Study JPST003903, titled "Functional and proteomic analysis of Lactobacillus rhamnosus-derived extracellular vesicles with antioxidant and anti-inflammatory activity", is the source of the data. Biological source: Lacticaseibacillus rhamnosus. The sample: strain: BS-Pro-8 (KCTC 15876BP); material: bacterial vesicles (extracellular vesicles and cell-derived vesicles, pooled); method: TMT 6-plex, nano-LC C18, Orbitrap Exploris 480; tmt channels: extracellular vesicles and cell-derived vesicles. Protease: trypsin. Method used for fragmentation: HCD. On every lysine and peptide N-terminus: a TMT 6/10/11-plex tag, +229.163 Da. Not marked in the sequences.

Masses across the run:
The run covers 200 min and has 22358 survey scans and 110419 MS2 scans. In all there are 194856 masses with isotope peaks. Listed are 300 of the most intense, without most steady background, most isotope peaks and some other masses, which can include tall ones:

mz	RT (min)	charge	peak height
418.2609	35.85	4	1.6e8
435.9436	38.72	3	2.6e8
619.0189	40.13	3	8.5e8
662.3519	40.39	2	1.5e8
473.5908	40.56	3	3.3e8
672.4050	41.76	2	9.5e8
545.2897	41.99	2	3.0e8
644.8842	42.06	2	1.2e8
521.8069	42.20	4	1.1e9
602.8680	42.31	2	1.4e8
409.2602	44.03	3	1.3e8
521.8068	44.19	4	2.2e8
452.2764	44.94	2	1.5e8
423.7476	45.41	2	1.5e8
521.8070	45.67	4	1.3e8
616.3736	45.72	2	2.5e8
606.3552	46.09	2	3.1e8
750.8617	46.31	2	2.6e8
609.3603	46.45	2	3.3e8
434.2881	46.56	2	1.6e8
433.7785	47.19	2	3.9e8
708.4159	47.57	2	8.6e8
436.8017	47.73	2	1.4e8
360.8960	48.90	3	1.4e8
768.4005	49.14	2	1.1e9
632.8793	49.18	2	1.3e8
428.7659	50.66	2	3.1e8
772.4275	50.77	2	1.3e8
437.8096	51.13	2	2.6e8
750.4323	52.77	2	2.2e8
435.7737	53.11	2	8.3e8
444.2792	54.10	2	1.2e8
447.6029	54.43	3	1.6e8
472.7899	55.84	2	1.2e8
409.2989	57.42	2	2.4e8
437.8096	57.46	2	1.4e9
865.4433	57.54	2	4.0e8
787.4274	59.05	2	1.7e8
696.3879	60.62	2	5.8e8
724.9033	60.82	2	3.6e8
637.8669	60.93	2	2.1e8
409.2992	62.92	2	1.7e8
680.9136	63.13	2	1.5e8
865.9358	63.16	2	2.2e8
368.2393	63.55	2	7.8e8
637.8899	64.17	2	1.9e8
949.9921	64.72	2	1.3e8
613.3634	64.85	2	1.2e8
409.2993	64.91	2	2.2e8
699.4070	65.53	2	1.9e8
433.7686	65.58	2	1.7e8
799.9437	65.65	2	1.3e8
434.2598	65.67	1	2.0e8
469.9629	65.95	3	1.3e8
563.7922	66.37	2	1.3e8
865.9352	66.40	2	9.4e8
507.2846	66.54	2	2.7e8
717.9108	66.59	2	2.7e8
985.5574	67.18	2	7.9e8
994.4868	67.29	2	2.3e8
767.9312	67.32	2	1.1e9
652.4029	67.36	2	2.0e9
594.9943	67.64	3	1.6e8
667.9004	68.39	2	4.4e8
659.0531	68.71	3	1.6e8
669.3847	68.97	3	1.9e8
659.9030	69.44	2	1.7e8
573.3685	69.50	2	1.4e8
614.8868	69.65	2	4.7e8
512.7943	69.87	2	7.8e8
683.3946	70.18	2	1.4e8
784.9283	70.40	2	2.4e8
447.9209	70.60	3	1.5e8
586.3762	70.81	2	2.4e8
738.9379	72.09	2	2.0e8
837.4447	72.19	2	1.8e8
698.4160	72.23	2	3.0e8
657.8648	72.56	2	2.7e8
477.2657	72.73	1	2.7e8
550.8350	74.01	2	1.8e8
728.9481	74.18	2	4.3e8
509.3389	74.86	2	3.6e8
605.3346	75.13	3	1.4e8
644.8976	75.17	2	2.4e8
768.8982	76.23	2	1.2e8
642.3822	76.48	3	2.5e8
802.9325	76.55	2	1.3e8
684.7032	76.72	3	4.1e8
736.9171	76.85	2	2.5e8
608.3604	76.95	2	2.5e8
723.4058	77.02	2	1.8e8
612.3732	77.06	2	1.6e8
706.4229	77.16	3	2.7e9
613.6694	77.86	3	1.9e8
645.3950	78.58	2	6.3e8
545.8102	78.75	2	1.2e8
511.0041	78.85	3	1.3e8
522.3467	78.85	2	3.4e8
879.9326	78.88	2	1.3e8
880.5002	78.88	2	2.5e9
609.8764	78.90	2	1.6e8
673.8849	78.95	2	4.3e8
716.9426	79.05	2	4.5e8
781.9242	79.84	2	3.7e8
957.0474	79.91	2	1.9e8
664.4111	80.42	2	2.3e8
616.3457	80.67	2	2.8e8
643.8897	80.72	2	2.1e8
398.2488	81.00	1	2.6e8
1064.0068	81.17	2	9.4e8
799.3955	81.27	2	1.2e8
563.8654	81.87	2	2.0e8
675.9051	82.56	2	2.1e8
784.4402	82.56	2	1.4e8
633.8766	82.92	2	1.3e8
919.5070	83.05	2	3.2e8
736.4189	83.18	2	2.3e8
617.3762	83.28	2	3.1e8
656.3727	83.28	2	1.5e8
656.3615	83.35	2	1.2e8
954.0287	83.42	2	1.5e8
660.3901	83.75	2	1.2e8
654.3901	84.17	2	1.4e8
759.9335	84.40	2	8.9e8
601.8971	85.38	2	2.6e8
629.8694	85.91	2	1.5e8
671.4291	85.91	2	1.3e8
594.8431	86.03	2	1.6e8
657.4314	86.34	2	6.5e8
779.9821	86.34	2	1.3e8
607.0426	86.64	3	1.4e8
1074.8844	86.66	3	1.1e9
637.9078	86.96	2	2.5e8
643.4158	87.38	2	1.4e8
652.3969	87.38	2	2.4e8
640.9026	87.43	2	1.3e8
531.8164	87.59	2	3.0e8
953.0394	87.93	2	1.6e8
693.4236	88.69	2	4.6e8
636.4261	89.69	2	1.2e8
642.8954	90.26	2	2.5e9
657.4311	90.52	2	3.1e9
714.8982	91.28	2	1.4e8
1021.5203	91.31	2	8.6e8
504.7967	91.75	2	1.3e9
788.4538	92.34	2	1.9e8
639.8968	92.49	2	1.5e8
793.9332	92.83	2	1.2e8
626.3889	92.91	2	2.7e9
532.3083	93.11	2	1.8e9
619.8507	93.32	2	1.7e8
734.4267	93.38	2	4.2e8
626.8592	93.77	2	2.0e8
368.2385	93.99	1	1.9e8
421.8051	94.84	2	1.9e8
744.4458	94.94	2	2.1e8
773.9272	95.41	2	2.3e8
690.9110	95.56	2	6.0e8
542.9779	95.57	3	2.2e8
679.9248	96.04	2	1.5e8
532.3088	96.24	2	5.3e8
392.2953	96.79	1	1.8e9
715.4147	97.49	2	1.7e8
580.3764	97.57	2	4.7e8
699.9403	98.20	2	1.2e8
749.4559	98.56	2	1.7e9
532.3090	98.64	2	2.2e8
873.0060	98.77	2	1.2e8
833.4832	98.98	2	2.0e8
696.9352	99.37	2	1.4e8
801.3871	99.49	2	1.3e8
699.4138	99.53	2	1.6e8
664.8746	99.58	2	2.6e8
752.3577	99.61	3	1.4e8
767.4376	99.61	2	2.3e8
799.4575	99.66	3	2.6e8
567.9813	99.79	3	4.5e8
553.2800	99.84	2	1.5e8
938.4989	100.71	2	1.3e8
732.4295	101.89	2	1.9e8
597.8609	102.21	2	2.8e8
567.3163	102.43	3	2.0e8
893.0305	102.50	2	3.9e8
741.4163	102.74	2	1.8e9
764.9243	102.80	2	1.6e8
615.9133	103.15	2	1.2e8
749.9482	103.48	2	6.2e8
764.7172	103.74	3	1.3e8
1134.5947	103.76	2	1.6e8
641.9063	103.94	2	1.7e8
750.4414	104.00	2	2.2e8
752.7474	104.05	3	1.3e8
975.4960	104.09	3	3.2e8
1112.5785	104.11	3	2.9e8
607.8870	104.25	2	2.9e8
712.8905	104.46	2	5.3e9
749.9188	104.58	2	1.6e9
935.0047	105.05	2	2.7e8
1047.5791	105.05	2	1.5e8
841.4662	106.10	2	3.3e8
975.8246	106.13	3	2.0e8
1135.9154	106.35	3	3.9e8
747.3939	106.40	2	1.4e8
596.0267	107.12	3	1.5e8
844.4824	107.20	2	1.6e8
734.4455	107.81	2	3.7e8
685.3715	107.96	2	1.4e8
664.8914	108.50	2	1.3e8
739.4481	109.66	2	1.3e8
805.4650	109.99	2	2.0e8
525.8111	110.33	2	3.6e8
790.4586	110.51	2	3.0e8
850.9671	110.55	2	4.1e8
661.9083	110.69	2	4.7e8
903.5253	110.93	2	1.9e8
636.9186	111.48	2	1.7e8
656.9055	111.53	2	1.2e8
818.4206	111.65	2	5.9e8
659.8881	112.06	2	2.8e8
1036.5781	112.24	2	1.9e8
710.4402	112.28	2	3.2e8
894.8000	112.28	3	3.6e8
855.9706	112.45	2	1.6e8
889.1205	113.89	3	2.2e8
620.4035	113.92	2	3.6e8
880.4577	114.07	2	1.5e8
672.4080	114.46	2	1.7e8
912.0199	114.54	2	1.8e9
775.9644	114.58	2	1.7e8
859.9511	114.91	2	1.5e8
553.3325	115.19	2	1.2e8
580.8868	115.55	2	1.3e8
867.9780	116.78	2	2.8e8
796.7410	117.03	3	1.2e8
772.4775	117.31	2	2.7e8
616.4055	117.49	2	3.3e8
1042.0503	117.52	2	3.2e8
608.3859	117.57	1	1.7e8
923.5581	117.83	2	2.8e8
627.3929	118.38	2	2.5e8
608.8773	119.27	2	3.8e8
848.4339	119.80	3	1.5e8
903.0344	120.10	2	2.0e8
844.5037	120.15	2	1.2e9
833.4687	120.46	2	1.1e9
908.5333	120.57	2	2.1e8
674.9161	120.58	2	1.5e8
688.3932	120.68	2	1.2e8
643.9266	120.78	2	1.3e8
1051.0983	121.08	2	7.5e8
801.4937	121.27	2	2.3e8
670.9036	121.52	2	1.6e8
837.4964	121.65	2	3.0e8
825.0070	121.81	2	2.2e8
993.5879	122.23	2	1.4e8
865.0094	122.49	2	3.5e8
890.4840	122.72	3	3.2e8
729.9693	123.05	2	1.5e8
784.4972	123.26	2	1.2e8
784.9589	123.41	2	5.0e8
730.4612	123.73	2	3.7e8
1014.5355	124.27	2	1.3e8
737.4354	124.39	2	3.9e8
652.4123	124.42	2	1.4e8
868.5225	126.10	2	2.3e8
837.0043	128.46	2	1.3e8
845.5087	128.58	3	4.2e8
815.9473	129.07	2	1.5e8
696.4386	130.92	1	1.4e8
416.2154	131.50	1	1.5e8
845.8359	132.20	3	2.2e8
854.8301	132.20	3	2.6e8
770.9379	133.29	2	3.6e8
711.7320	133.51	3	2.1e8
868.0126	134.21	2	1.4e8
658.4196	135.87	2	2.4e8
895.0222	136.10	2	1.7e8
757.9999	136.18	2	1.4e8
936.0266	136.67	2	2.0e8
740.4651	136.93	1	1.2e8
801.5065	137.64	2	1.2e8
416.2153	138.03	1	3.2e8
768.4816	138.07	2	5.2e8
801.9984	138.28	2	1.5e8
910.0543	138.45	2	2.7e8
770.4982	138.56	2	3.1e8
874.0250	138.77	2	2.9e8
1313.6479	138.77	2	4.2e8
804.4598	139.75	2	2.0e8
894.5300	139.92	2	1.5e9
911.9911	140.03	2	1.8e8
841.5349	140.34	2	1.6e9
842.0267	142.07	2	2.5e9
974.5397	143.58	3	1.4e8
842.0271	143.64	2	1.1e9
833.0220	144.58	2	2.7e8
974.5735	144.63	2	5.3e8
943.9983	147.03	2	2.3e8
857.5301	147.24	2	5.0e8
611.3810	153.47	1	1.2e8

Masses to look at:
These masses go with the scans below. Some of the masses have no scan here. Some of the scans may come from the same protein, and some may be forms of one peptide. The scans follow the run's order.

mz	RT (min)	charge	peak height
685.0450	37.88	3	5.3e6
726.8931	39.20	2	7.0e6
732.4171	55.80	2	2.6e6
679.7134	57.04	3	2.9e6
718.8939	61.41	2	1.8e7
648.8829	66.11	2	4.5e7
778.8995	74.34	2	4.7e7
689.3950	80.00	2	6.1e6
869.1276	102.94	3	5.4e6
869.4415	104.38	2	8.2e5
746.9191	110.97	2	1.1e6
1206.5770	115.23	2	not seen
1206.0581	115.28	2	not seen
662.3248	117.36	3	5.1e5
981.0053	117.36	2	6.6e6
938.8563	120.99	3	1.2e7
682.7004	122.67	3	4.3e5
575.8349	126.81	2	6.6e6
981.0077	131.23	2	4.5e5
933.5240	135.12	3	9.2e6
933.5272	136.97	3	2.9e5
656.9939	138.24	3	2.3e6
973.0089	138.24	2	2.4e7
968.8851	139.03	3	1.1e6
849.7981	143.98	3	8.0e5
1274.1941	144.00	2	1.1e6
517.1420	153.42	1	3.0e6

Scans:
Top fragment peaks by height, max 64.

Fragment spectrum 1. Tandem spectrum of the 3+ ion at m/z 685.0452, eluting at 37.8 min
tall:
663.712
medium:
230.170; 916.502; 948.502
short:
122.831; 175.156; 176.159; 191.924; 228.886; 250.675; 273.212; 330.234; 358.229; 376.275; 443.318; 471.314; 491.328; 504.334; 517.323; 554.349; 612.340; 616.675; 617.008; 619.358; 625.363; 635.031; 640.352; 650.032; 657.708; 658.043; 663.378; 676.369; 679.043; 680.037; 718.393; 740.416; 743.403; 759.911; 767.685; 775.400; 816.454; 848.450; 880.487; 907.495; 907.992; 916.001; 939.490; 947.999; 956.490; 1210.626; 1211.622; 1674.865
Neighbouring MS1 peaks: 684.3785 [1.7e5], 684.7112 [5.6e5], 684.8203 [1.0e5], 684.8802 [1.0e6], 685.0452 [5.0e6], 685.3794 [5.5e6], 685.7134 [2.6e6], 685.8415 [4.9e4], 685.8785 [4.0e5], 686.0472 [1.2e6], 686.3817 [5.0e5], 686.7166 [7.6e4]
Matches:
  QLM[Oxidation]GESEGKDQK, 0.99
Protein: Glucose-6-phosphate isomerase (pgi, A0A171J9Z4)
Assignments: 376.275 is y1 | 504.334 is y2 | 619.358 is y3 | 517.323 is y5++ | 625.363 is y7++ | 718.393 is y9++ | 848.450 is y11++ | 358.229 is b1 | 471.314 is b2 | 775.400 is b10++ | 816.454 is y11-CH4SO++ | 554.349 is b3-CH4SO | 740.416 is b5-CH4SO | 956.490 is b7-CH4SO | 330.234 is a1 | 443.318 is a2 | 663.712 is precursor-CH4SO+++ | 679.043 is precursor-H2O+++ | 230.170 is tag ion

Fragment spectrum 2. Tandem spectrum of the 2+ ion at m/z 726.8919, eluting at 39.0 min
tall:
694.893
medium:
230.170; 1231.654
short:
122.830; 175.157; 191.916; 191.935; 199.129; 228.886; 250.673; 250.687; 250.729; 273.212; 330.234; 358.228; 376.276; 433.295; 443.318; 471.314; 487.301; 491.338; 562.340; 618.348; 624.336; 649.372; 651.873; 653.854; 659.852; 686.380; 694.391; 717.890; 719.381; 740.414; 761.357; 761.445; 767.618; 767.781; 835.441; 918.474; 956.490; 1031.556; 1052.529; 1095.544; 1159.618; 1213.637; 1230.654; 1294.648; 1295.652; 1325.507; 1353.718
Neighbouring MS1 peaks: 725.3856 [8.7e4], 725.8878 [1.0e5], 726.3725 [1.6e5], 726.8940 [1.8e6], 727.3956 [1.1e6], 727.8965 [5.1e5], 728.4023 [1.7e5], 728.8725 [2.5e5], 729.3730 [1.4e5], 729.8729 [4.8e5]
Relative to scan 1, the neutral mass is about 600.34 Da lighter. Recurring here: scan 1's b1, b2 and y1.
Matches:
  QLM[Oxidation]GESEGK, 0.90
Protein: Glucose-6-phosphate isomerase (pgi, A0A171J9Z4)
Assignments: 376.276 is y1 | 433.295 is y2 | 562.340 is y3 | 649.372 is y4 | 835.441 is y6 | 1095.544 is y8 | 358.228 is b1 | 471.314 is b2 | 618.348 is b3 | 918.474 is y7-CH4SO | 1031.556 is y8-CH4SO | 740.414 is b5-CH4SO | 956.490 is b7-CH4SO | 330.234 is a1 | 443.318 is a2 | 694.893 is precursor-CH4SO++ | 717.890 is precursor-H2O++ | 230.170 is tag ion

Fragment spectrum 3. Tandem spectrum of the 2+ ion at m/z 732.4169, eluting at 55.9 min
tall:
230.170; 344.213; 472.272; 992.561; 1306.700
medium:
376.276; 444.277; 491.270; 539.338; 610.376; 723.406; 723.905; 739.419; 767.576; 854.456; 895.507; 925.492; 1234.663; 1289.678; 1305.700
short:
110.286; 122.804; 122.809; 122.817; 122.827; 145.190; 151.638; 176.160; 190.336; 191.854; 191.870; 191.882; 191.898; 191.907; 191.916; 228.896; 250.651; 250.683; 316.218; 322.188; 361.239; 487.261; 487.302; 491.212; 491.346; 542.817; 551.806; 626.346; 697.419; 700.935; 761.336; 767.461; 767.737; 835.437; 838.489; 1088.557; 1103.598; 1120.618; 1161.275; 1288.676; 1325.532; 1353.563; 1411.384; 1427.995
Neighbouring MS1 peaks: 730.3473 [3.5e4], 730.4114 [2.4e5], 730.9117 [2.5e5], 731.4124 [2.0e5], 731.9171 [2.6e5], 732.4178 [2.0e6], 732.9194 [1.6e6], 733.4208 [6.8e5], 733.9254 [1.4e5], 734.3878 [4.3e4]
Matches:
  NQPGVEAYK, 0.99
Protein: Glucose-6-phosphate isomerase (pgi, A0A171J9Z4)
Assignments: 376.276 is y1 | 539.338 is y2 | 610.376 is y3 | 739.419 is y4 | 838.489 is y5 | 895.507 is y6 | 992.561 is y7 | 1120.618 is y8 | 344.213 is b1 | 472.272 is b2 | 626.346 is b4 | 854.456 is b6 | 925.492 is b7 | 1088.557 is b8 | 1103.598 is y8-NH3 | 551.806 is y8-H2O++ | 316.218 is a1 | 444.277 is a2 | 723.406 is precursor-H2O++ | 723.905 is precursor-NH3++ | 230.170 is tag ion

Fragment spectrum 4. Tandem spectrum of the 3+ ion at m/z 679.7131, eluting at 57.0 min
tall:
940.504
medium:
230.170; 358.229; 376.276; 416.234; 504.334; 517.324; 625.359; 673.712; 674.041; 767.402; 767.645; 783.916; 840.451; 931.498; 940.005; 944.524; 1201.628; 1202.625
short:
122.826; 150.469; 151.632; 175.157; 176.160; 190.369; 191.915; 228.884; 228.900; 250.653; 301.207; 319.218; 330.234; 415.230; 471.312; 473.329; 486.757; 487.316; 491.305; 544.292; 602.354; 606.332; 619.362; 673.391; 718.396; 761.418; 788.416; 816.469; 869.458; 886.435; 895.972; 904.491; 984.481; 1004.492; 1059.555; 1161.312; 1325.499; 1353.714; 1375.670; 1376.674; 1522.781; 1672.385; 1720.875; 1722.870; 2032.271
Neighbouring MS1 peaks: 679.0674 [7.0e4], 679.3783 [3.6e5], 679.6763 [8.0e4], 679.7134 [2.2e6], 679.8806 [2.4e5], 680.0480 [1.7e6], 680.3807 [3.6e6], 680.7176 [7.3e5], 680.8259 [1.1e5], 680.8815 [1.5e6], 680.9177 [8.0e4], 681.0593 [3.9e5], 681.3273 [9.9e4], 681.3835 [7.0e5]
Relative to scan 1, this peptide measures about 16.00 Da lighter. The peaks in common include that scan's b1, b2, y1, y2, y3, y5++, y7++ and y9++. Shifted by that mass, divided by the ion's charge: that scan's b10++ to 767.402, y11++ to 840.451.
Matches:
  QLMGESEGKDQK, 0.99
Protein: Glucose-6-phosphate isomerase (pgi, A0A171J9Z4)
Assignments: 376.276 is y1 | 504.334 is y2 | 619.362 is y3 | 517.324 is y5++ | 625.359 is y7++ | 718.396 is y9++ | 783.916 is y10++ | 840.451 is y11++ | 358.229 is b1 | 471.312 is b2 | 602.354 is b3 | 788.416 is b5 | 1004.492 is b7 | 767.402 is b10++ | 330.234 is a1 | 673.712 is precursor-H2O+++ | 674.041 is precursor-NH3+++ | 230.170 is tag ion

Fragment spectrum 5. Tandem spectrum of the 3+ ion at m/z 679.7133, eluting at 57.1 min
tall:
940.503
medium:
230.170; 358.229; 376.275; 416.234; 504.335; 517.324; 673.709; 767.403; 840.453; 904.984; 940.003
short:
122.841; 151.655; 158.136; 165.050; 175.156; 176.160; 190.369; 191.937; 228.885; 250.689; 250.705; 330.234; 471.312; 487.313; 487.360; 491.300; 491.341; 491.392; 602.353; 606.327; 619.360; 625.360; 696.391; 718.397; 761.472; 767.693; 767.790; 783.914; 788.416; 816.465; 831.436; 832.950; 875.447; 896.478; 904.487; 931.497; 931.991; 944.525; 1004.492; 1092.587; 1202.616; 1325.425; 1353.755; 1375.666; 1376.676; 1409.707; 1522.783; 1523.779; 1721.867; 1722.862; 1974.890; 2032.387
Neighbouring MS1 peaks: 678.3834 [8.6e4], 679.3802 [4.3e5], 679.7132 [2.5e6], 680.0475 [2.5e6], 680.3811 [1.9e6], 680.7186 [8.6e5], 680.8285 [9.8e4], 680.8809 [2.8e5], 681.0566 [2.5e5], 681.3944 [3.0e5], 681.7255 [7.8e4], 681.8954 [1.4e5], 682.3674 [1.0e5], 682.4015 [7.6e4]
The same precursor as scan 4 and at about the same time. Shared peaks include that scan's y1, y2, y3, y5++, y7++, y9++, y10++ and y11++.
Matches:
  QLMGESEGKDQK, 0.99
Protein: Glucose-6-phosphate isomerase (pgi, A0A171J9Z4)
Assignments: 376.275 is y1 | 504.335 is y2 | 619.360 is y3 | 517.324 is y5++ | 625.360 is y7++ | 718.397 is y9++ | 783.914 is y10++ | 840.453 is y11++ | 358.229 is b1 | 471.312 is b2 | 602.353 is b3 | 788.416 is b5 | 875.447 is b6 | 1004.492 is b7 | 767.403 is b10++ | 831.436 is b11++ | 487.313 is y2-NH3 | 330.234 is a1 | 673.709 is precursor-H2O+++ | 230.170 is tag ion

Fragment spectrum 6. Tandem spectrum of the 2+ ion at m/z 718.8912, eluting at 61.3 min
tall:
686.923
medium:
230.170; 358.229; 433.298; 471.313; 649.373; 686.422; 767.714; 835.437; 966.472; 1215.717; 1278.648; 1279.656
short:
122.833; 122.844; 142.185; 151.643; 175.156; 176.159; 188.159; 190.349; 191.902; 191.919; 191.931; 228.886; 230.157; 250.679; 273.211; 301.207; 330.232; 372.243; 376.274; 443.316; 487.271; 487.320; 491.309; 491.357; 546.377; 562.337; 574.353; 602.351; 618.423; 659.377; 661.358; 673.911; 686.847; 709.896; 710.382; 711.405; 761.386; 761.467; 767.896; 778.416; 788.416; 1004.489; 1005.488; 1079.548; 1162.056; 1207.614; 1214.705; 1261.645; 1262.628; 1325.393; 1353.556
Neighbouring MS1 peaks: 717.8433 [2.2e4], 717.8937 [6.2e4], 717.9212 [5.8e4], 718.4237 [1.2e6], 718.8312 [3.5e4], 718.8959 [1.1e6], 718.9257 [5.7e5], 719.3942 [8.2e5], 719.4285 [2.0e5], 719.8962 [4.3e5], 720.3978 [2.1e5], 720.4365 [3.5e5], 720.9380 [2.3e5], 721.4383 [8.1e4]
Compared with scan 2, this peptide measures about 16.00 Da lighter. Recurring here: that scan's b1, b2, y1, y2, y3, y4 and y6. Shifted by that mass: that scan's b3 to 602.351, y8 to 1079.548.
Matches:
  QLMGESEGK, 0.90
Protein: Glucose-6-phosphate isomerase (pgi, A0A171J9Z4)
Assignments: 376.274 is y1 | 433.298 is y2 | 562.337 is y3 | 649.373 is y4 | 778.416 is y5 | 835.437 is y6 | 966.472 is y7 | 1079.548 is y8 | 358.229 is b1 | 471.313 is b2 | 602.351 is b3 | 659.377 is b4 | 788.416 is b5 | 1004.489 is b7 | 761.386 is y5-NH3 | 330.232 is a1 | 443.316 is a2 | 574.353 is a3 | 709.896 is precursor-H2O++ | 710.382 is precursor-NH3++ | 230.170 is tag ion | 1005.488 is b7 isotope

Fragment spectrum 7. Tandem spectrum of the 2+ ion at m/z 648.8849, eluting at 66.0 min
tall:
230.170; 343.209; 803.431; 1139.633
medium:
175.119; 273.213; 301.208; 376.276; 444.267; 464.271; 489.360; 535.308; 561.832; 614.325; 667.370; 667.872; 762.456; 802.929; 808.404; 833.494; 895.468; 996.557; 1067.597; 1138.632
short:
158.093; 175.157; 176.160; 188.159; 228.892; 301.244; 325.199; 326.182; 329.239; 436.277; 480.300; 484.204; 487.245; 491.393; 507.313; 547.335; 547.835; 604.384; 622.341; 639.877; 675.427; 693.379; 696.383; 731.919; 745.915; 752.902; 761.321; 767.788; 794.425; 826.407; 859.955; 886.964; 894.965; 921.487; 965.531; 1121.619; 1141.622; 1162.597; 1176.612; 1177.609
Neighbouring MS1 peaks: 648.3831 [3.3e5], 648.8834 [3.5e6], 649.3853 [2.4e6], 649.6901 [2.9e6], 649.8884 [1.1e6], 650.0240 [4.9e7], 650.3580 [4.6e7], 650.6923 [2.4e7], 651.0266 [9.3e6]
Matches:
  AYASADLK, 0.99
Protein: Glucose-6-phosphate isomerase (pgi, A0A171J9Z4)
Assignments: 376.276 is y1 | 489.360 is y2 | 604.384 is y3 | 675.427 is y4 | 762.456 is y5 | 833.494 is y6 | 996.557 is y7 | 301.208 is b1 | 464.271 is b2 | 535.308 is b3 | 622.341 is b4 | 693.379 is b5 | 808.404 is b6 | 921.487 is b7 | 273.213 is a1 | 436.277 is a2 | 507.313 is a3 | 639.877 is precursor-H2O++ | 230.170 is tag ion

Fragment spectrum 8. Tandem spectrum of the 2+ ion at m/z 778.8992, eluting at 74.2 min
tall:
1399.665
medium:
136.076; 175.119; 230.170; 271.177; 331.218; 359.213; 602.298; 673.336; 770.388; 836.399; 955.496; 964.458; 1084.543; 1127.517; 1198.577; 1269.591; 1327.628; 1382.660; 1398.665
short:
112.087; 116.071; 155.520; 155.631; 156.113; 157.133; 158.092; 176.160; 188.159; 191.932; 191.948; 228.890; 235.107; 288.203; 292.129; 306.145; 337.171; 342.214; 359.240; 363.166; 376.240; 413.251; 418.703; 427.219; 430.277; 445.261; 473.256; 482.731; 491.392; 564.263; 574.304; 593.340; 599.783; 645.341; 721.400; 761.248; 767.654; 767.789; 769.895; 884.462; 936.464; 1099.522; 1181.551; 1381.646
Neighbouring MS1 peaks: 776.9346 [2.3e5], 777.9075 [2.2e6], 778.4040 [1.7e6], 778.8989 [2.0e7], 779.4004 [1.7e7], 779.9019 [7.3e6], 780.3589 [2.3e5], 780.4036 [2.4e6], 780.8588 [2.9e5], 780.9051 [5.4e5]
Matches:
  ENEAYQYAALR, 0.99
Protein: Glucose-6-phosphate isomerase (pgi, A0A171J9Z4)
Assignments: 175.119 is y1 | 288.203 is y2 | 359.240 is y3 | 430.277 is y4 | 593.340 is y5 | 721.400 is y6 | 884.462 is y7 | 955.496 is y8 | 1084.543 is y9 | 359.213 is b1 | 473.256 is b2 | 602.298 is b3 | 673.336 is b4 | 836.399 is b5 | 964.458 is b6 | 1127.517 is b7 | 1269.591 is b9 | 158.092 is y1-NH3 | 271.177 is y2-NH3 | 342.214 is y3-NH3 | 413.251 is y4-NH3 | 331.218 is a1 | 445.261 is a2 | 574.304 is a3 | 645.341 is a4 | 936.464 is a6 | 1099.522 is a7 | 769.895 is precursor-H2O++ | 770.388 is precursor-NH3++ | 235.107 is int(AY) | 292.129 is int(YQ) | 306.145 is int(YAA) | 363.166 is int(AYQ) | 112.087 is Imm-R-NH3 | 136.076 is Imm-Y | 230.170 is tag ion

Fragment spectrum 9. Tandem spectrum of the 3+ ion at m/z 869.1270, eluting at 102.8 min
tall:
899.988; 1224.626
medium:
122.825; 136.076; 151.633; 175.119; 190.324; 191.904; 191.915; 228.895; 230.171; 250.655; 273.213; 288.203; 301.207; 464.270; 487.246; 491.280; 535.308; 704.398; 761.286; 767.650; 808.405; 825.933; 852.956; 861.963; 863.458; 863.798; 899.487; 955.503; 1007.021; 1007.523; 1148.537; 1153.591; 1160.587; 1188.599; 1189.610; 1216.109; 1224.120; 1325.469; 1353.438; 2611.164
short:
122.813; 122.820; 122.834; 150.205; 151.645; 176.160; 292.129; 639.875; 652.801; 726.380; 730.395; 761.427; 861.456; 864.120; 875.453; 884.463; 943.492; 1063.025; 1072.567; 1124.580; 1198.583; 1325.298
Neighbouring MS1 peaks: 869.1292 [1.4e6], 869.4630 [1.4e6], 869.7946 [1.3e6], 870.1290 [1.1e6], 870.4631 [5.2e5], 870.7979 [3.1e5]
Compared with scan 8, the neutral mass is about 1048.58 Da heavier. Shared peaks include that scan's y1, y2, y7 and y8.
Matches:
  AYASADLKENEAYQYAALR, 0.99
Protein: Glucose-6-phosphate isomerase (pgi, A0A171J9Z4)
Assignments: 175.119 is y1 | 288.203 is y2 | 884.463 is y7 | 955.503 is y8 | 1198.583 is y10 | 899.487 is y13++ | 301.207 is b1 | 464.270 is b2 | 535.308 is b3 | 808.405 is b6 | 639.875 is b8++ | 704.398 is b9++ | 825.933 is b11++ | 861.456 is b12++ | 1007.021 is b14++ | 273.213 is a1 | 863.458 is precursor-NH3+++ | 730.395 is int(KENE) | 136.076 is Imm-Y | 230.171 is tag ion | 861.963 is b12++ isotope | 863.798 is precursor-NH3+++ isotope | 899.988 is y13++ isotope | 1007.523 is b14++ isotope

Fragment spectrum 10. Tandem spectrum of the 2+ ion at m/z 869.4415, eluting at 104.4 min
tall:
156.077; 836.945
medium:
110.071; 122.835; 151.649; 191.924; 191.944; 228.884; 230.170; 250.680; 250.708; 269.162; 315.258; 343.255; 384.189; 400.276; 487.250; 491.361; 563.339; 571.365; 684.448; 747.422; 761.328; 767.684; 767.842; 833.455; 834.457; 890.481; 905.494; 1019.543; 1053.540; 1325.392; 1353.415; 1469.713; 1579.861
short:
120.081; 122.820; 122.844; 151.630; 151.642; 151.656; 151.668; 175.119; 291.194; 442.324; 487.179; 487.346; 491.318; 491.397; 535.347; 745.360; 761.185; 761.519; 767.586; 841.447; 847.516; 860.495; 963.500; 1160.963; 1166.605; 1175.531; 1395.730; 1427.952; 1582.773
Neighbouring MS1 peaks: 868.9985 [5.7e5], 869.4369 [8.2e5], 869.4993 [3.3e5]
Matches:
  GIYPSSANFSTDLH, 0.98
Protein: Glucose-6-phosphate isomerase (pgi, A0A171J9Z4)
Assignments: 156.077 is y1 | 269.162 is y2 | 384.189 is y3 | 1175.531 is y11 | 400.276 is b2 | 563.339 is b3 | 747.422 is b5 | 834.457 is b6 | 905.494 is b7 | 1019.543 is b8 | 1166.605 is b9 | 1469.713 is b12 | 535.347 is a3 | 110.071 is Imm-H | 120.081 is Imm-F | 230.170 is tag ion

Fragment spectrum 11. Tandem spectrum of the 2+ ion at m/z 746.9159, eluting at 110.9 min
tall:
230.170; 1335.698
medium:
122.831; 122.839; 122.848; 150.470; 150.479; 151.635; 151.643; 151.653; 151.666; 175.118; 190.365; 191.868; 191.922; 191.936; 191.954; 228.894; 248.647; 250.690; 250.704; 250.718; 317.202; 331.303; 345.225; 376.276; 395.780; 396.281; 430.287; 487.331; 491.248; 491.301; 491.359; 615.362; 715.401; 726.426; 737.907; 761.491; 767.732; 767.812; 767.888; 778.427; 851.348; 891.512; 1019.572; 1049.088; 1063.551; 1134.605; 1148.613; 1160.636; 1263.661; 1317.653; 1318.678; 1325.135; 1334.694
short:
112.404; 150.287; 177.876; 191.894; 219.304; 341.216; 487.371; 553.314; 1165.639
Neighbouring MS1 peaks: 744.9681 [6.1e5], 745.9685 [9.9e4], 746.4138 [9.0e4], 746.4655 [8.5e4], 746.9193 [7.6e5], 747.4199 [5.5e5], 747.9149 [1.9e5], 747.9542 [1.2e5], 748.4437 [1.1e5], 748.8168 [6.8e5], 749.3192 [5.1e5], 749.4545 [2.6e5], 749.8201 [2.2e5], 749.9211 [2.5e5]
Matches:
  SLGQYIQEGLR, 0.90
Protein: Glucose-6-phosphate isomerase (pgi, A0A171J9Z4)
Assignments: 175.118 is y1 | 345.225 is y3 | 715.401 is y6 | 1063.551 is y9 | 317.202 is b1 | 430.287 is b2 | 615.362 is b4 | 778.427 is b5 | 891.512 is b6 | 1019.572 is b7 | 1148.613 is b8 | 737.907 is precursor-H2O++ | 230.170 is tag ion

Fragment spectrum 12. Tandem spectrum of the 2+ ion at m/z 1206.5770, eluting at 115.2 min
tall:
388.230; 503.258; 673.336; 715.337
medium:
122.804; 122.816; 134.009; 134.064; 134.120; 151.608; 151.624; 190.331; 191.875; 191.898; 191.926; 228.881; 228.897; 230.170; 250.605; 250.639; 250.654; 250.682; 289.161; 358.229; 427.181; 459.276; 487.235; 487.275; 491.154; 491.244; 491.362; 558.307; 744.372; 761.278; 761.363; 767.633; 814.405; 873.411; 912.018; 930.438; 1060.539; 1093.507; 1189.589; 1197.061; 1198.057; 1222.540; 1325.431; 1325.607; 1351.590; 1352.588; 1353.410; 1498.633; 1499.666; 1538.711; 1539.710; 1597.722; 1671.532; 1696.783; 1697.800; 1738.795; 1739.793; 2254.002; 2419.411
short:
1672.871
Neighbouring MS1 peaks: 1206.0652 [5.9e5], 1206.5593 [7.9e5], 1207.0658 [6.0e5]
Matches:
  QEADAEGYEEFVVPDDVGGR with an M+1 precursor, 0.90
Protein: Glucose-6-phosphate isomerase (pgi, A0A171J9Z4)
Assignments: 289.161 is y3 | 388.230 is y4 | 503.258 is y5 | 715.337 is y7 | 814.405 is y8 | 1060.539 is y10 | 1189.589 is y11 | 1538.711 is y14 | 1738.795 is y16 | 358.229 is b1 | 487.275 is b2 | 558.307 is b3 | 673.336 is b4 | 744.372 is b5 | 873.411 is b6 | 930.438 is b7 | 1093.507 is b8 | 1222.540 is b9 | 1351.590 is b10 | 1597.722 is b12 | 1696.783 is b13 | 459.276 is a2 | 1197.061 is precursor-H2O++ | 427.181 is int(VPDD) | 230.170 is tag ion | 1352.588 is b10 isotope | 1539.710 is y14 isotope | 1697.800 is b13 isotope | 1739.793 is y16 isotope

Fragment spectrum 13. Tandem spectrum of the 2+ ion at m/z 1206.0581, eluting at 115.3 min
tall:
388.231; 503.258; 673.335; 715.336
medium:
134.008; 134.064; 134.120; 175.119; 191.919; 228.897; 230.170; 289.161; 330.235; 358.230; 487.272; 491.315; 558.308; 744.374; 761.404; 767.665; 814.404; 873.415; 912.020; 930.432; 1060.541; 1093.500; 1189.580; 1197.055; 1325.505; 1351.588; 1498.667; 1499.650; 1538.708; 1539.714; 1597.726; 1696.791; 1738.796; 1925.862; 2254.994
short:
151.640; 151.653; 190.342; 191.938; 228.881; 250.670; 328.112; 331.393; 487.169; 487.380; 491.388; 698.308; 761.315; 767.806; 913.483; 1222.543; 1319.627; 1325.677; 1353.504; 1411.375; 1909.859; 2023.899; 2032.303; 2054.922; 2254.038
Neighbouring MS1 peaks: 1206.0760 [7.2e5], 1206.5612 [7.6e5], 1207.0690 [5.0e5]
Matches:
  QEADAEGYEEFVVPDDVGGR, 0.90
Protein: Glucose-6-phosphate isomerase (pgi, A0A171J9Z4)
Assignments: 175.119 is y1 | 289.161 is y3 | 388.231 is y4 | 503.258 is y5 | 715.336 is y7 | 814.404 is y8 | 913.483 is y9 | 1060.541 is y10 | 1189.580 is y11 | 1538.708 is y14 | 1738.796 is y16 | 358.230 is b1 | 487.272 is b2 | 558.308 is b3 | 673.335 is b4 | 744.374 is b5 | 873.415 is b6 | 930.432 is b7 | 1093.500 is b8 | 1222.543 is b9 | 1351.588 is b10 | 1498.667 is b11 | 1597.726 is b12 | 1696.791 is b13 | 2023.899 is b16 | 698.308 is y7-NH3 | 330.235 is a1 | 1197.055 is precursor-H2O++ | 328.112 is int(PDD) | 230.170 is tag ion | 1539.714 is y14 isotope

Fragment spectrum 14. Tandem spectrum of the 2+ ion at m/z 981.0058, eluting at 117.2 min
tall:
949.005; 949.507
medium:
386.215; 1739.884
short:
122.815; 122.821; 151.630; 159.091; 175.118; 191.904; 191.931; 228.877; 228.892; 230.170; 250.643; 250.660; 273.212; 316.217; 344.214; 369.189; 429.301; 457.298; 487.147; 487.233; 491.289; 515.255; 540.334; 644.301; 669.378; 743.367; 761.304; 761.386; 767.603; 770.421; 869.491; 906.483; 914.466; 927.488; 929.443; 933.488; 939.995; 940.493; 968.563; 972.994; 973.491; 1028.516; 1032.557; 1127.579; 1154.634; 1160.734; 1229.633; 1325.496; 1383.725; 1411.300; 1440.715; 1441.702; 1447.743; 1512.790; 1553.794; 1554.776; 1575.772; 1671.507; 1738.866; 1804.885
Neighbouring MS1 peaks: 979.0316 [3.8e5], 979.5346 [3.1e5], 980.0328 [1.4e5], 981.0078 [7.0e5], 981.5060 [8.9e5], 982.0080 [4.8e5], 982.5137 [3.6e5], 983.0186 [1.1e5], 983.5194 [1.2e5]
Matches:
  NLM[Oxidation]ETVVWVEEPNR, 0.99
Protein: Glucose-6-phosphate isomerase (pgi, A0A171J9Z4)
Assignments: 175.118 is y1 | 386.215 is y3 | 515.255 is y4 | 644.301 is y5 | 743.367 is y6 | 929.443 is y7 | 1028.516 is y8 | 1127.579 is y9 | 344.214 is b1 | 457.298 is b2 | 933.488 is b6 | 1032.557 is b7 | 1575.772 is b11 | 369.189 is y3-NH3 | 1440.715 is y12-CH4SO | 1553.794 is y13-CH4SO | 540.334 is b3-CH4SO | 669.378 is b4-CH4SO | 770.421 is b5-CH4SO | 869.491 is b6-CH4SO | 968.563 is b7-CH4SO | 1154.634 is b8-CH4SO | 316.217 is a1 | 429.301 is a2 | 949.005 is precursor-CH4SO++ | 159.091 is Imm-W | 230.170 is tag ion | 949.507 is precursor-CH4SO++ isotope

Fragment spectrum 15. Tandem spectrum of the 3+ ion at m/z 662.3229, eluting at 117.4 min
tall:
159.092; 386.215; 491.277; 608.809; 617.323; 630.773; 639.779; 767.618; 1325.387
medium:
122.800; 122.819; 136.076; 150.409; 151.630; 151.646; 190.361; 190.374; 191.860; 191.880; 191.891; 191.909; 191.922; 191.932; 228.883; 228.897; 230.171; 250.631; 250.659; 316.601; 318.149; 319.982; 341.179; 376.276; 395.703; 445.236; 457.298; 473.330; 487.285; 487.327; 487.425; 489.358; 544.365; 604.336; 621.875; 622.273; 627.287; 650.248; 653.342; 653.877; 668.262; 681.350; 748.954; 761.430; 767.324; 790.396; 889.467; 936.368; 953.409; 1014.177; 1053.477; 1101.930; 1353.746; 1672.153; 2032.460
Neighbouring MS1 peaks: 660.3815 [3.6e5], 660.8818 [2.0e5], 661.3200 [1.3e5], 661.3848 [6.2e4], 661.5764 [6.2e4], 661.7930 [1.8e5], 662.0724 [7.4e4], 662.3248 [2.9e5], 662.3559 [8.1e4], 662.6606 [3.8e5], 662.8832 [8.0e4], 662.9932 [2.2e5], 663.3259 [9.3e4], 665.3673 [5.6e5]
Matches:
  NLM[Oxidation]ETVVWVEEPNR + an aluminium ion in place of three protons (+23.958 Da) (site open), 0.40
Protein: Glucose-6-phosphate isomerase (pgi, A0A171J9Z4), if the peptide is right
Assignments: 386.215 is y3 | 668.262 is y5 | 767.324 is y6 | 953.409 is y7 | 457.298 is b2 | 604.336 is b3 | 650.248 is y5-H2O | 936.368 is y7-NH3 | 159.092 is Imm-W | 230.171 is tag ion

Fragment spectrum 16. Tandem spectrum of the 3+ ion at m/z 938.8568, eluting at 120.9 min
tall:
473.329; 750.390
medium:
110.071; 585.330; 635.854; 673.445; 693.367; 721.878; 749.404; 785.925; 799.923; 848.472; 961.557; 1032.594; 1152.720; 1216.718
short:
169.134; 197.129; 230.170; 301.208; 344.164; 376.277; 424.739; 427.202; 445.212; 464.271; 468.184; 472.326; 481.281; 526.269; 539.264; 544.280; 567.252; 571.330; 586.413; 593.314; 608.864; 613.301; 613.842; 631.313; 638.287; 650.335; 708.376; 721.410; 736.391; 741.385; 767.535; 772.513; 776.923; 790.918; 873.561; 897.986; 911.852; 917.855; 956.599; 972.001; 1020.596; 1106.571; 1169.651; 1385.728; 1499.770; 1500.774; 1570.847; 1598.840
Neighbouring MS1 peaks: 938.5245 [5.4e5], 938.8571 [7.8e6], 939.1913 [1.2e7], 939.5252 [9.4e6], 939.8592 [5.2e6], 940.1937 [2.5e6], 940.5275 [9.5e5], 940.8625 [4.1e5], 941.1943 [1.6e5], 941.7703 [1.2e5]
Matches:
  AYEGVVLAHTDGGVPVM[Oxidation]TVSIPK, 0.99
Protein: Glucose-6-phosphate isomerase (pgi, A0A171J9Z4)
Assignments: 376.277 is y1 | 473.329 is y2 | 586.413 is y3 | 673.445 is y4 | 772.513 is y5 | 873.561 is y6 | 1020.596 is y7 | 1216.718 is y9 | 608.864 is y9++ | 301.208 is b1 | 464.271 is b2 | 593.314 is b3 | 650.335 is b4 | 749.404 is b5 | 848.472 is b6 | 961.557 is b7 | 1032.594 is b8 | 1169.651 is b9 | 585.330 is b9++ | 635.854 is b10++ | 1385.728 is b11 | 693.367 is b11++ | 721.878 is b12++ | 1499.770 is b13 | 750.390 is b13++ | 1598.840 is b14 | 799.923 is b14++ | 897.986 is b16++ | 956.599 is y7-CH4SO | 1152.720 is y9-CH4SO | 741.385 is b13-H2O++ | 790.918 is b14-H2O++ | 721.410 is a5 | 1570.847 is a14 | 169.134 is int(VP-CO) | 197.129 is int(VP) | 344.164 is int(PVM[Oxidation]) | 445.212 is int(PVM[Oxidation]T) | 544.280 is int(PVM[Oxidation]TV) | 631.313 is int(PVM[Oxidation]TVS) | 110.071 is Imm-H | 230.170 is tag ion | 1500.774 is b13 isotope

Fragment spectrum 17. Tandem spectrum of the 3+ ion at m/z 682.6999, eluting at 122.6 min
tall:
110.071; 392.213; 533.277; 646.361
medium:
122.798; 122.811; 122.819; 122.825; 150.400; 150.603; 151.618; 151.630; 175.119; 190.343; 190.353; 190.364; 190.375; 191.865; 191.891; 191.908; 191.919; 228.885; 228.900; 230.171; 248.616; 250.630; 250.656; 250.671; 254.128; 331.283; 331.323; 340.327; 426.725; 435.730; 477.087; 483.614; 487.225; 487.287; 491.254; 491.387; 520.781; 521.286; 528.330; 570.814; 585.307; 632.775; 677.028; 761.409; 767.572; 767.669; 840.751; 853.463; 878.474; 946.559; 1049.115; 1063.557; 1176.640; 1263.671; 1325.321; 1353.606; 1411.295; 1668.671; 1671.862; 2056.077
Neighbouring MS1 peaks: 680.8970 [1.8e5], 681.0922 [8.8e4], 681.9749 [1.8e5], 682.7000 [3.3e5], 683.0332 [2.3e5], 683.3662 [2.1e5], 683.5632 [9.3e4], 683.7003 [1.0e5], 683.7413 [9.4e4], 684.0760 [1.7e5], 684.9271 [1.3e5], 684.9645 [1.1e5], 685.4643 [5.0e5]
Matches:
  STDLHSLGQYIQEGLR, 0.99
Protein: Glucose-6-phosphate isomerase (pgi, A0A171J9Z4)
Assignments: 175.119 is y1 | 878.474 is y7 | 1063.557 is y9 | 1176.640 is y10 | 1263.671 is y11 | 533.277 is b3 | 646.361 is b4 | 392.213 is b5++ | 435.730 is b6++ | 520.781 is b8++ | 426.725 is b6-H2O++ | 677.028 is precursor-NH3+++ | 110.071 is Imm-H | 230.171 is tag ion

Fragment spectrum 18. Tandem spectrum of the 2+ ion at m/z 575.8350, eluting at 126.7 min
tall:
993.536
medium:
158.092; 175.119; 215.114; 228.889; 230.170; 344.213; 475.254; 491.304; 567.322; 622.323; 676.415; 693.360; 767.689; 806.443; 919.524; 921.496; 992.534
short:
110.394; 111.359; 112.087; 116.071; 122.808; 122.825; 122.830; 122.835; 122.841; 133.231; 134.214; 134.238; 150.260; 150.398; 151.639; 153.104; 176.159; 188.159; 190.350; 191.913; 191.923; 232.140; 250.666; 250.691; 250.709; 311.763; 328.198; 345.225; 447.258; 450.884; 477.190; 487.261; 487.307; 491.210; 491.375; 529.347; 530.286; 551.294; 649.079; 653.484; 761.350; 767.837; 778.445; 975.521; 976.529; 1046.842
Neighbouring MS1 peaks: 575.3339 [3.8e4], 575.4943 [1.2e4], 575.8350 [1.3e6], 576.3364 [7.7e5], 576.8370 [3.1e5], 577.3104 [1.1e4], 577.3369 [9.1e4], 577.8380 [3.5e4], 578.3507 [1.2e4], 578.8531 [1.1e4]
Matches:
  NMFALLGR, 0.99
Protein: Glucose-6-phosphate isomerase (pgi, A0A171J9Z4)
Assignments: 175.119 is y1 | 232.140 is y2 | 345.225 is y3 | 529.347 is y5 | 676.415 is y6 | 344.213 is b1 | 475.254 is b2 | 622.323 is b3 | 693.360 is b4 | 806.443 is b5 | 919.524 is b6 | 158.092 is y1-NH3 | 215.114 is y2-NH3 | 328.198 is y3-NH3 | 447.258 is a2 | 778.445 is a5 | 567.322 is precursor-NH3++ | 112.087 is Imm-R-NH3 | 230.170 is tag ion

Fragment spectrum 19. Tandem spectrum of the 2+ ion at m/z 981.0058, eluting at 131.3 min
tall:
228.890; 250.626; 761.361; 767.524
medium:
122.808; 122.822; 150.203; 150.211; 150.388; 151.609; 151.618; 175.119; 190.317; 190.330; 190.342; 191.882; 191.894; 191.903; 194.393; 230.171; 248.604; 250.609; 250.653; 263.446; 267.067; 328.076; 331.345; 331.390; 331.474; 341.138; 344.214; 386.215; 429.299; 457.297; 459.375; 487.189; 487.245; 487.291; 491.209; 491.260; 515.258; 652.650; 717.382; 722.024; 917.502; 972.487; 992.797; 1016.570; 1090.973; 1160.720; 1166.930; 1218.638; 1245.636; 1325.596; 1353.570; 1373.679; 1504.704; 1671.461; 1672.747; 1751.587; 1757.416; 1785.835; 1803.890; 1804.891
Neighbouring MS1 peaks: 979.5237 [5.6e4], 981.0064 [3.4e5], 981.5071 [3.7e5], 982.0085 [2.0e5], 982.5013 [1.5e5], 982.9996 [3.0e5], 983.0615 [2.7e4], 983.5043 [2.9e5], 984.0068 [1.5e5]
Same precursor as scan 14, but 14 min later. A modification may sit on another residue here, which would move the fragments between the two sites. Shared peaks include that scan's b1, b2, y1, y3 and y4.
Matches:
  NLMETVVW[Oxidation]VEEPNR, 0.99
Protein: Glucose-6-phosphate isomerase (pgi, A0A171J9Z4)
Assignments: 175.119 is y1 | 386.215 is y3 | 515.258 is y4 | 1373.679 is y11 | 1504.704 is y12 | 344.214 is b1 | 457.297 is b2 | 717.382 is b4 | 917.502 is b6 | 1016.570 is b7 | 1218.638 is b8 | 429.299 is a2 | 972.487 is precursor-NH3++ | 230.171 is tag ion

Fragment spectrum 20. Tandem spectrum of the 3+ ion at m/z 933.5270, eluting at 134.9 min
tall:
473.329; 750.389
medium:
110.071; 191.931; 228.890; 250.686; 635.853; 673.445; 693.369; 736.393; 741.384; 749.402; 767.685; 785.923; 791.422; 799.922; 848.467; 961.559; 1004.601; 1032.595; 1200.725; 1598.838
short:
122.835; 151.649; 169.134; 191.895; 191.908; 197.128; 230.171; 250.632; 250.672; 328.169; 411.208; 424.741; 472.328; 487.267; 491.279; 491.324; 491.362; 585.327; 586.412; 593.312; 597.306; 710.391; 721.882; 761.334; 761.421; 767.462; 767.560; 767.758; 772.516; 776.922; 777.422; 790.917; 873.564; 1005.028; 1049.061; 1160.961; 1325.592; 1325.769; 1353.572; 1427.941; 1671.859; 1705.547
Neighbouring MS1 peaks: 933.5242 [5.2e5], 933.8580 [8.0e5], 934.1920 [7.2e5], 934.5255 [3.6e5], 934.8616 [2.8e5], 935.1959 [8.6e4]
Compared with scan 16, the neutral mass is about 15.99 Da lighter. Shared peaks include that scan's b13++, b14, b14++, y2, y3, y4, y5 and y6. Moved by the same mass: scan 16's y7 to 1004.601, y9 to 1200.725.
Matches:
  AYEGVVLAHTDGGVPVMTVSIPK, 0.99
Protein: Glucose-6-phosphate isomerase (pgi, A0A171J9Z4)
Assignments: 473.329 is y2 | 586.412 is y3 | 673.445 is y4 | 772.516 is y5 | 873.564 is y6 | 1004.601 is y7 | 1200.725 is y9 | 593.312 is b3 | 749.402 is b5 | 848.467 is b6 | 961.559 is b7 | 1032.595 is b8 | 585.327 is b9++ | 635.853 is b10++ | 693.369 is b11++ | 721.882 is b12++ | 750.389 is b13++ | 1598.838 is b14 | 799.922 is b14++ | 741.384 is b13-H2O++ | 790.917 is b14-H2O++ | 1005.028 is b18-H2O++ | 169.134 is int(VP-CO) | 197.128 is int(VP) | 328.169 is int(PVM) | 110.071 is Imm-H | 230.171 is tag ion | 791.422 is b14-H2O++ isotope

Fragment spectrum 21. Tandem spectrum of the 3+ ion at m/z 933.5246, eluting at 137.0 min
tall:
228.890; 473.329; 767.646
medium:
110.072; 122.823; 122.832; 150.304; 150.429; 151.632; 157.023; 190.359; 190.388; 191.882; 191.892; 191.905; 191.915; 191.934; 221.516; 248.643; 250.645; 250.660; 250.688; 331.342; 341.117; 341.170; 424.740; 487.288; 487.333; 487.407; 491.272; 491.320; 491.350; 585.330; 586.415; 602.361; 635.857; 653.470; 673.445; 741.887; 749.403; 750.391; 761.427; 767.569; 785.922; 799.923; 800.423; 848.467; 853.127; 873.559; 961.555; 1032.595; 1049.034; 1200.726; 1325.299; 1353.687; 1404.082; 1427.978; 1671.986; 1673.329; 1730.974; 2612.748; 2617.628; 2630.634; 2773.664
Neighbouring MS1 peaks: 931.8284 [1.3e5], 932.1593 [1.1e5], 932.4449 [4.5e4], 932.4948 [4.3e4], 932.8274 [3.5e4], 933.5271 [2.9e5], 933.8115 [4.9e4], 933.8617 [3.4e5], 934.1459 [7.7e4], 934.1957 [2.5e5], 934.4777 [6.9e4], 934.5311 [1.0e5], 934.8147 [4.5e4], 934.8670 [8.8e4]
The same precursor as scan 20, but 2 min later. Recurring here: that scan's b10++, b13++, b14++, y2, y3, y4, y6 and y9.
Matches:
  AYEGVVLAHTDGGVPVMTVSIPK, 0.99
Protein: Glucose-6-phosphate isomerase (pgi, A0A171J9Z4)
Assignments: 473.329 is y2 | 586.415 is y3 | 673.445 is y4 | 873.559 is y6 | 1200.726 is y9 | 749.403 is b5 | 848.467 is b6 | 961.555 is b7 | 1032.595 is b8 | 585.330 is b9++ | 635.857 is b10++ | 750.391 is b13++ | 799.923 is b14++ | 110.072 is Imm-H | 800.423 is b14++ isotope

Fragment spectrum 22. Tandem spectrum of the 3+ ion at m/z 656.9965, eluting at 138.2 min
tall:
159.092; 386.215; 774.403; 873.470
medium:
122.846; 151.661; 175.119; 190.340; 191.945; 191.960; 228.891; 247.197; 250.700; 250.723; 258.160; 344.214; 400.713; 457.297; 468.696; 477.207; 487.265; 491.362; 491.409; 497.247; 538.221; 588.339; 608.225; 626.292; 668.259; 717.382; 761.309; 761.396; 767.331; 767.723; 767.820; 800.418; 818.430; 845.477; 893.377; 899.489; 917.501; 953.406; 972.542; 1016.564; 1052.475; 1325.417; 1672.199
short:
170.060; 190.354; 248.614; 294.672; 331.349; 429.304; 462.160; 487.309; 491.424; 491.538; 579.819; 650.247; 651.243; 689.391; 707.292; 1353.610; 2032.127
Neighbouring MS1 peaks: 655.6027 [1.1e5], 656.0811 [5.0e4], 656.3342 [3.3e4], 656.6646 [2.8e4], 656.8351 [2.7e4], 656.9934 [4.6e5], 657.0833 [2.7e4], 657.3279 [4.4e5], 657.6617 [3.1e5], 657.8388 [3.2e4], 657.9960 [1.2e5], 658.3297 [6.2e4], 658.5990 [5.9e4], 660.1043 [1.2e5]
Relative to scan 14, the neutral mass is about 7.97 Da heavier. The peaks in common include that scan's b1, b2, y1 and y3.
Matches:
  NLMETVVWVEEPNR plus an aluminium ion in place of three protons (+23.958 Da), site not determined, 0.90
Protein: Glucose-6-phosphate isomerase (pgi, A0A171J9Z4)
Assignments: 175.119 is y1 | 386.215 is y3 | 668.259 is y5 | 767.331 is y6 | 953.406 is y7 | 477.207 is y7++ | 1052.475 is y8 | 344.214 is b1 | 457.297 is b2 | 588.339 is b3 | 717.382 is b4 | 818.430 is b5 | 917.501 is b6 | 1016.564 is b7 | 497.247 is y4-H2O | 650.247 is y5-H2O | 468.696 is y7-NH3++ | 800.418 is b5-H2O | 899.489 is b6-H2O | 429.304 is a2 | 689.391 is a4 | 538.221 is int(VWVE[Cation:Al]) | 159.092 is Imm-W

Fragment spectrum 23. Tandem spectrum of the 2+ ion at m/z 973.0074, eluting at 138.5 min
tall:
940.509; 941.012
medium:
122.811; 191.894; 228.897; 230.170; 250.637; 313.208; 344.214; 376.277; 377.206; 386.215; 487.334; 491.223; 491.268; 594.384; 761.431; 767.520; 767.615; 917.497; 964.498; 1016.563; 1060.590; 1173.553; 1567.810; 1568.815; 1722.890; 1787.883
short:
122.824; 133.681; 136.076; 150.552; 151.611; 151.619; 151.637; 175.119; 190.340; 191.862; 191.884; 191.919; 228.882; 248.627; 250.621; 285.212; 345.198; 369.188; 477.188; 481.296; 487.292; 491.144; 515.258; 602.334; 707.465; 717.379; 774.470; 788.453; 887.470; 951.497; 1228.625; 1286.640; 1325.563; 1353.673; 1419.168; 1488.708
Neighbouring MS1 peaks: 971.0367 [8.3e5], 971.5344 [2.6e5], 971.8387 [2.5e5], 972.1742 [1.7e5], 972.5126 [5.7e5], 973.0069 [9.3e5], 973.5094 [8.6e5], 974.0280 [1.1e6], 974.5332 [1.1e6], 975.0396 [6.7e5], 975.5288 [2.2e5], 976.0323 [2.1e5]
Relative to scan 14, the neutral mass is about 16.00 Da lighter. Recurring here: that scan's b1, y1, y3 and y4. Shifted by that mass: that scan's b6 to 917.497, b7 to 1016.563.
Matches:
  NLMETVVWVEEPNR, 0.90
Protein: Glucose-6-phosphate isomerase (pgi, A0A171J9Z4)
Assignments: 175.119 is y1 | 386.215 is y3 | 515.258 is y4 | 1228.625 is y10 | 1488.708 is y12 | 344.214 is b1 | 717.379 is b4 | 917.497 is b6 | 1016.563 is b7 | 369.188 is y3-NH3 | 964.498 is precursor-NH3++ | 230.170 is tag ion

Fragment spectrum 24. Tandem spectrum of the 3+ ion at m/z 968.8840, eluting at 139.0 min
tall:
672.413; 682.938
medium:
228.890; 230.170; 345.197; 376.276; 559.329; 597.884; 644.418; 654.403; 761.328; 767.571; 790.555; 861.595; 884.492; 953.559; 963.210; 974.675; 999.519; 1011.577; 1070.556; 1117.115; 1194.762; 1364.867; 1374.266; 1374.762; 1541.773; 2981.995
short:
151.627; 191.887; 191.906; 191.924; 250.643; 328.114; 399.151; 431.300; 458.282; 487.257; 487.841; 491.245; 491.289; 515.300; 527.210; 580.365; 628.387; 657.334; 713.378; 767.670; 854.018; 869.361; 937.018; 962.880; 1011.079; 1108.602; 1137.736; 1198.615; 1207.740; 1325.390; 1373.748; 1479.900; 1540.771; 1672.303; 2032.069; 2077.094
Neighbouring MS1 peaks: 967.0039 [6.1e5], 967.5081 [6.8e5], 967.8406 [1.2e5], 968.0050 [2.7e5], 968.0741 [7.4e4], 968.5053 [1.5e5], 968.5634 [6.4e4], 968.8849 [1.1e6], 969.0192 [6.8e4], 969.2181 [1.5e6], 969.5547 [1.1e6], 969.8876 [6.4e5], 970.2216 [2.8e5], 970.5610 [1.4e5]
Matches:
  DLTIPDDAQNLDGLGYLAGKK, 0.99
Protein: Glucose-6-phosphate isomerase (pgi, A0A171J9Z4)
Assignments: 376.276 is y1 | 790.555 is y3 | 861.595 is y4 | 431.300 is y4++ | 974.675 is y5 | 487.841 is y5++ | 1137.736 is y6 | 1194.762 is y7 | 597.884 is y7++ | 1364.867 is y9 | 682.938 is y9++ | 1479.900 is y10 | 854.018 is y12++ | 953.559 is y14++ | 1011.079 is y15++ | 1117.115 is y17++ | 345.197 is b1 | 458.282 is b2 | 559.329 is b3 | 672.413 is b4 | 884.492 is b6 | 999.519 is b7 | 1070.556 is b8 | 1198.615 is b9 | 1540.771 is b12 | 1108.602 is y17-NH3++ | 654.403 is b4-H2O | 644.418 is a4 | 962.880 is precursor-H2O+++ | 963.210 is precursor-NH3+++ | 328.114 is int(PDD) | 399.151 is int(PDDA) | 527.210 is int(PDDAQ) | 230.170 is tag ion | 1011.577 is y15++ isotope | 1541.773 is b12 isotope

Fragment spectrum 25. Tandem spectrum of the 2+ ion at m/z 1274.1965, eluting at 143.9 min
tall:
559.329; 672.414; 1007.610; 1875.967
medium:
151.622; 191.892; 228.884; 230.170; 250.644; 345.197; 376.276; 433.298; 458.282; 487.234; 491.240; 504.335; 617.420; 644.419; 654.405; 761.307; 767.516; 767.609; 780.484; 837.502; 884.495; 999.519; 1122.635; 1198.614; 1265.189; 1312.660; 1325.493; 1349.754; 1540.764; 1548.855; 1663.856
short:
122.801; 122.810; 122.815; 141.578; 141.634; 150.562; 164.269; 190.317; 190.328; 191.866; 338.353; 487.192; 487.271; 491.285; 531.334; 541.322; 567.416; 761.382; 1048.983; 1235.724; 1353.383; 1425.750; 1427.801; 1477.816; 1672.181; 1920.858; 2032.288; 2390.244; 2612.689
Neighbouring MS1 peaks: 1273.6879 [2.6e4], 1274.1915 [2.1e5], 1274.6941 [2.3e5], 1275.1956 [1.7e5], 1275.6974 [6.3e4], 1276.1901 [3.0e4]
Compared with scan 24, this peptide measures about 357.25 Da lighter. Recurring here: that scan's b2, b3, b4, b6, b7, b9, b12 and y1. Moved by the same mass: that scan's y3 to 433.298 (y2 here), y4 to 504.335 (y3 here), y5 to 617.420 (y4 here), y6 to 780.484 (y5 here), y7 to 837.502 (y6 here).
Matches:
  DLTIPDDAQNLDGLGYLAGK, 0.99
Protein: Glucose-6-phosphate isomerase (pgi, A0A171J9Z4)
Assignments: 376.276 is y1 | 433.298 is y2 | 504.335 is y3 | 617.420 is y4 | 780.484 is y5 | 837.502 is y6 | 1007.610 is y8 | 1122.635 is y9 | 1235.724 is y10 | 1349.754 is y11 | 1477.816 is y12 | 1548.855 is y13 | 1875.967 is y16 | 345.197 is b1 | 458.282 is b2 | 559.329 is b3 | 672.414 is b4 | 884.495 is b6 | 999.519 is b7 | 1198.614 is b9 | 1312.660 is b10 | 1425.750 is b11 | 1540.764 is b12 | 541.322 is b3-H2O | 654.405 is b4-H2O | 531.334 is a3 | 644.419 is a4 | 1265.189 is precursor-H2O++ | 230.170 is tag ion

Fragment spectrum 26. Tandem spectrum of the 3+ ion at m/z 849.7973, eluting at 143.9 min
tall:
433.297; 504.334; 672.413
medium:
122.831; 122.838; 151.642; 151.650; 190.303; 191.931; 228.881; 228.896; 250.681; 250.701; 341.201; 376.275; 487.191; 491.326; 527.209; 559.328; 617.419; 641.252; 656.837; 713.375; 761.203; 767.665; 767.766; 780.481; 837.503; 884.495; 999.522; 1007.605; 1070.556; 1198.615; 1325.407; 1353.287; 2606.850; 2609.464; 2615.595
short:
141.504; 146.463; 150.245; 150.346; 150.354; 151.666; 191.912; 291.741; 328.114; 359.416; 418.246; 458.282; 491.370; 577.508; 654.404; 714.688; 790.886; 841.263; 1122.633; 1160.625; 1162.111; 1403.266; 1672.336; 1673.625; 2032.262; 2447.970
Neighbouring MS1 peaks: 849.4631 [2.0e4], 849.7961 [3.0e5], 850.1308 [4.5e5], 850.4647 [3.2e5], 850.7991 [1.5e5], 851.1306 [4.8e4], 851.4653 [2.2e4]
Same neutral mass as scan 25, at another charge and at about the same time. Recurring here: that scan's y1, y2, y3, y4, y5, y6, y8 and y9.
Matches:
  DLTIPDDAQNLDGLGYLAGK, 0.99
Protein: Glucose-6-phosphate isomerase (pgi, A0A171J9Z4)
Assignments: 376.275 is y1 | 433.297 is y2 | 504.334 is y3 | 617.419 is y4 | 780.481 is y5 | 837.503 is y6 | 1007.605 is y8 | 1122.633 is y9 | 458.282 is b2 | 559.328 is b3 | 672.413 is b4 | 884.495 is b6 | 999.522 is b7 | 1070.556 is b8 | 1198.615 is b9 | 654.404 is b4-H2O | 328.114 is int(PDD) | 527.209 is int(PDDAQ) | 641.252 is int(PDDAQN)

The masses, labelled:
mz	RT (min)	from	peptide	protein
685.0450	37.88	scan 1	QLM[Oxidation]GESEGKDQK	pgi
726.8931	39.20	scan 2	QLM[Oxidation]GESEGK	pgi
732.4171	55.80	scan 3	NQPGVEAYK	pgi
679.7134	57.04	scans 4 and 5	QLMGESEGKDQK	pgi
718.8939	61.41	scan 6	QLMGESEGK	pgi
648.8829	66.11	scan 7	AYASADLK	pgi
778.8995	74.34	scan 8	ENEAYQYAALR	pgi
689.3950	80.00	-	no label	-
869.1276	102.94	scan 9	AYASADLKENEAYQYAALR	pgi
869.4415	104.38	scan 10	GIYPSSANFSTDLH	pgi
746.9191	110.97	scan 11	SLGQYIQEGLR	pgi
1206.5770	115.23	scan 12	QEADAEGYEEFVVPDDVGGR with an M+1 precursor	pgi
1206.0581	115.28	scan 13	QEADAEGYEEFVVPDDVGGR	pgi
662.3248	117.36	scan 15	NLM[Oxidation]ETVVWVEEPNR plus an aluminium ion in place of three protons (+23.958 Da), site not determined (only a guess)	pgi, if the peptide is right
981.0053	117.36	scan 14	NLM[Oxidation]ETVVWVEEPNR	pgi
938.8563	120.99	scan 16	AYEGVVLAHTDGGVPVM[Oxidation]TVSIPK	pgi
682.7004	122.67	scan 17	STDLHSLGQYIQEGLR	pgi
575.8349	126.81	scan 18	NMFALLGR	pgi
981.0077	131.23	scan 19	NLMETVVW[Oxidation]VEEPNR	pgi
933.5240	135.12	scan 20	AYEGVVLAHTDGGVPVMTVSIPK	pgi
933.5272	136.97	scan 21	AYEGVVLAHTDGGVPVMTVSIPK	pgi
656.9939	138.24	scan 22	NLMETVVWVEEPNR with an aluminium ion in place of three protons (+23.958 Da) (unlocalised)	pgi
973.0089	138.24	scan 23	NLMETVVWVEEPNR	pgi
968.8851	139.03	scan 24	DLTIPDDAQNLDGLGYLAGKK	pgi
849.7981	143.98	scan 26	DLTIPDDAQNLDGLGYLAGK	pgi
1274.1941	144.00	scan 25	DLTIPDDAQNLDGLGYLAGK	pgi
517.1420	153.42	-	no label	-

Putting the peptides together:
- Scans 1, 2, 3, 4, 5, 6, 7, 8, 9, 10, 11, 12, 13, 14, 16, 17, 18, 19, 20, 21, 22, 23, 24, 25 and 26: 15 peptides of Glucose-6-phosphate isomerase (pgi, A0A171J9Z4). These scans cover residues 186-205, 237-255, 284-355, 363-385, 415-423 and 425-432 of its 446 residues. Scan 15 may belong here too.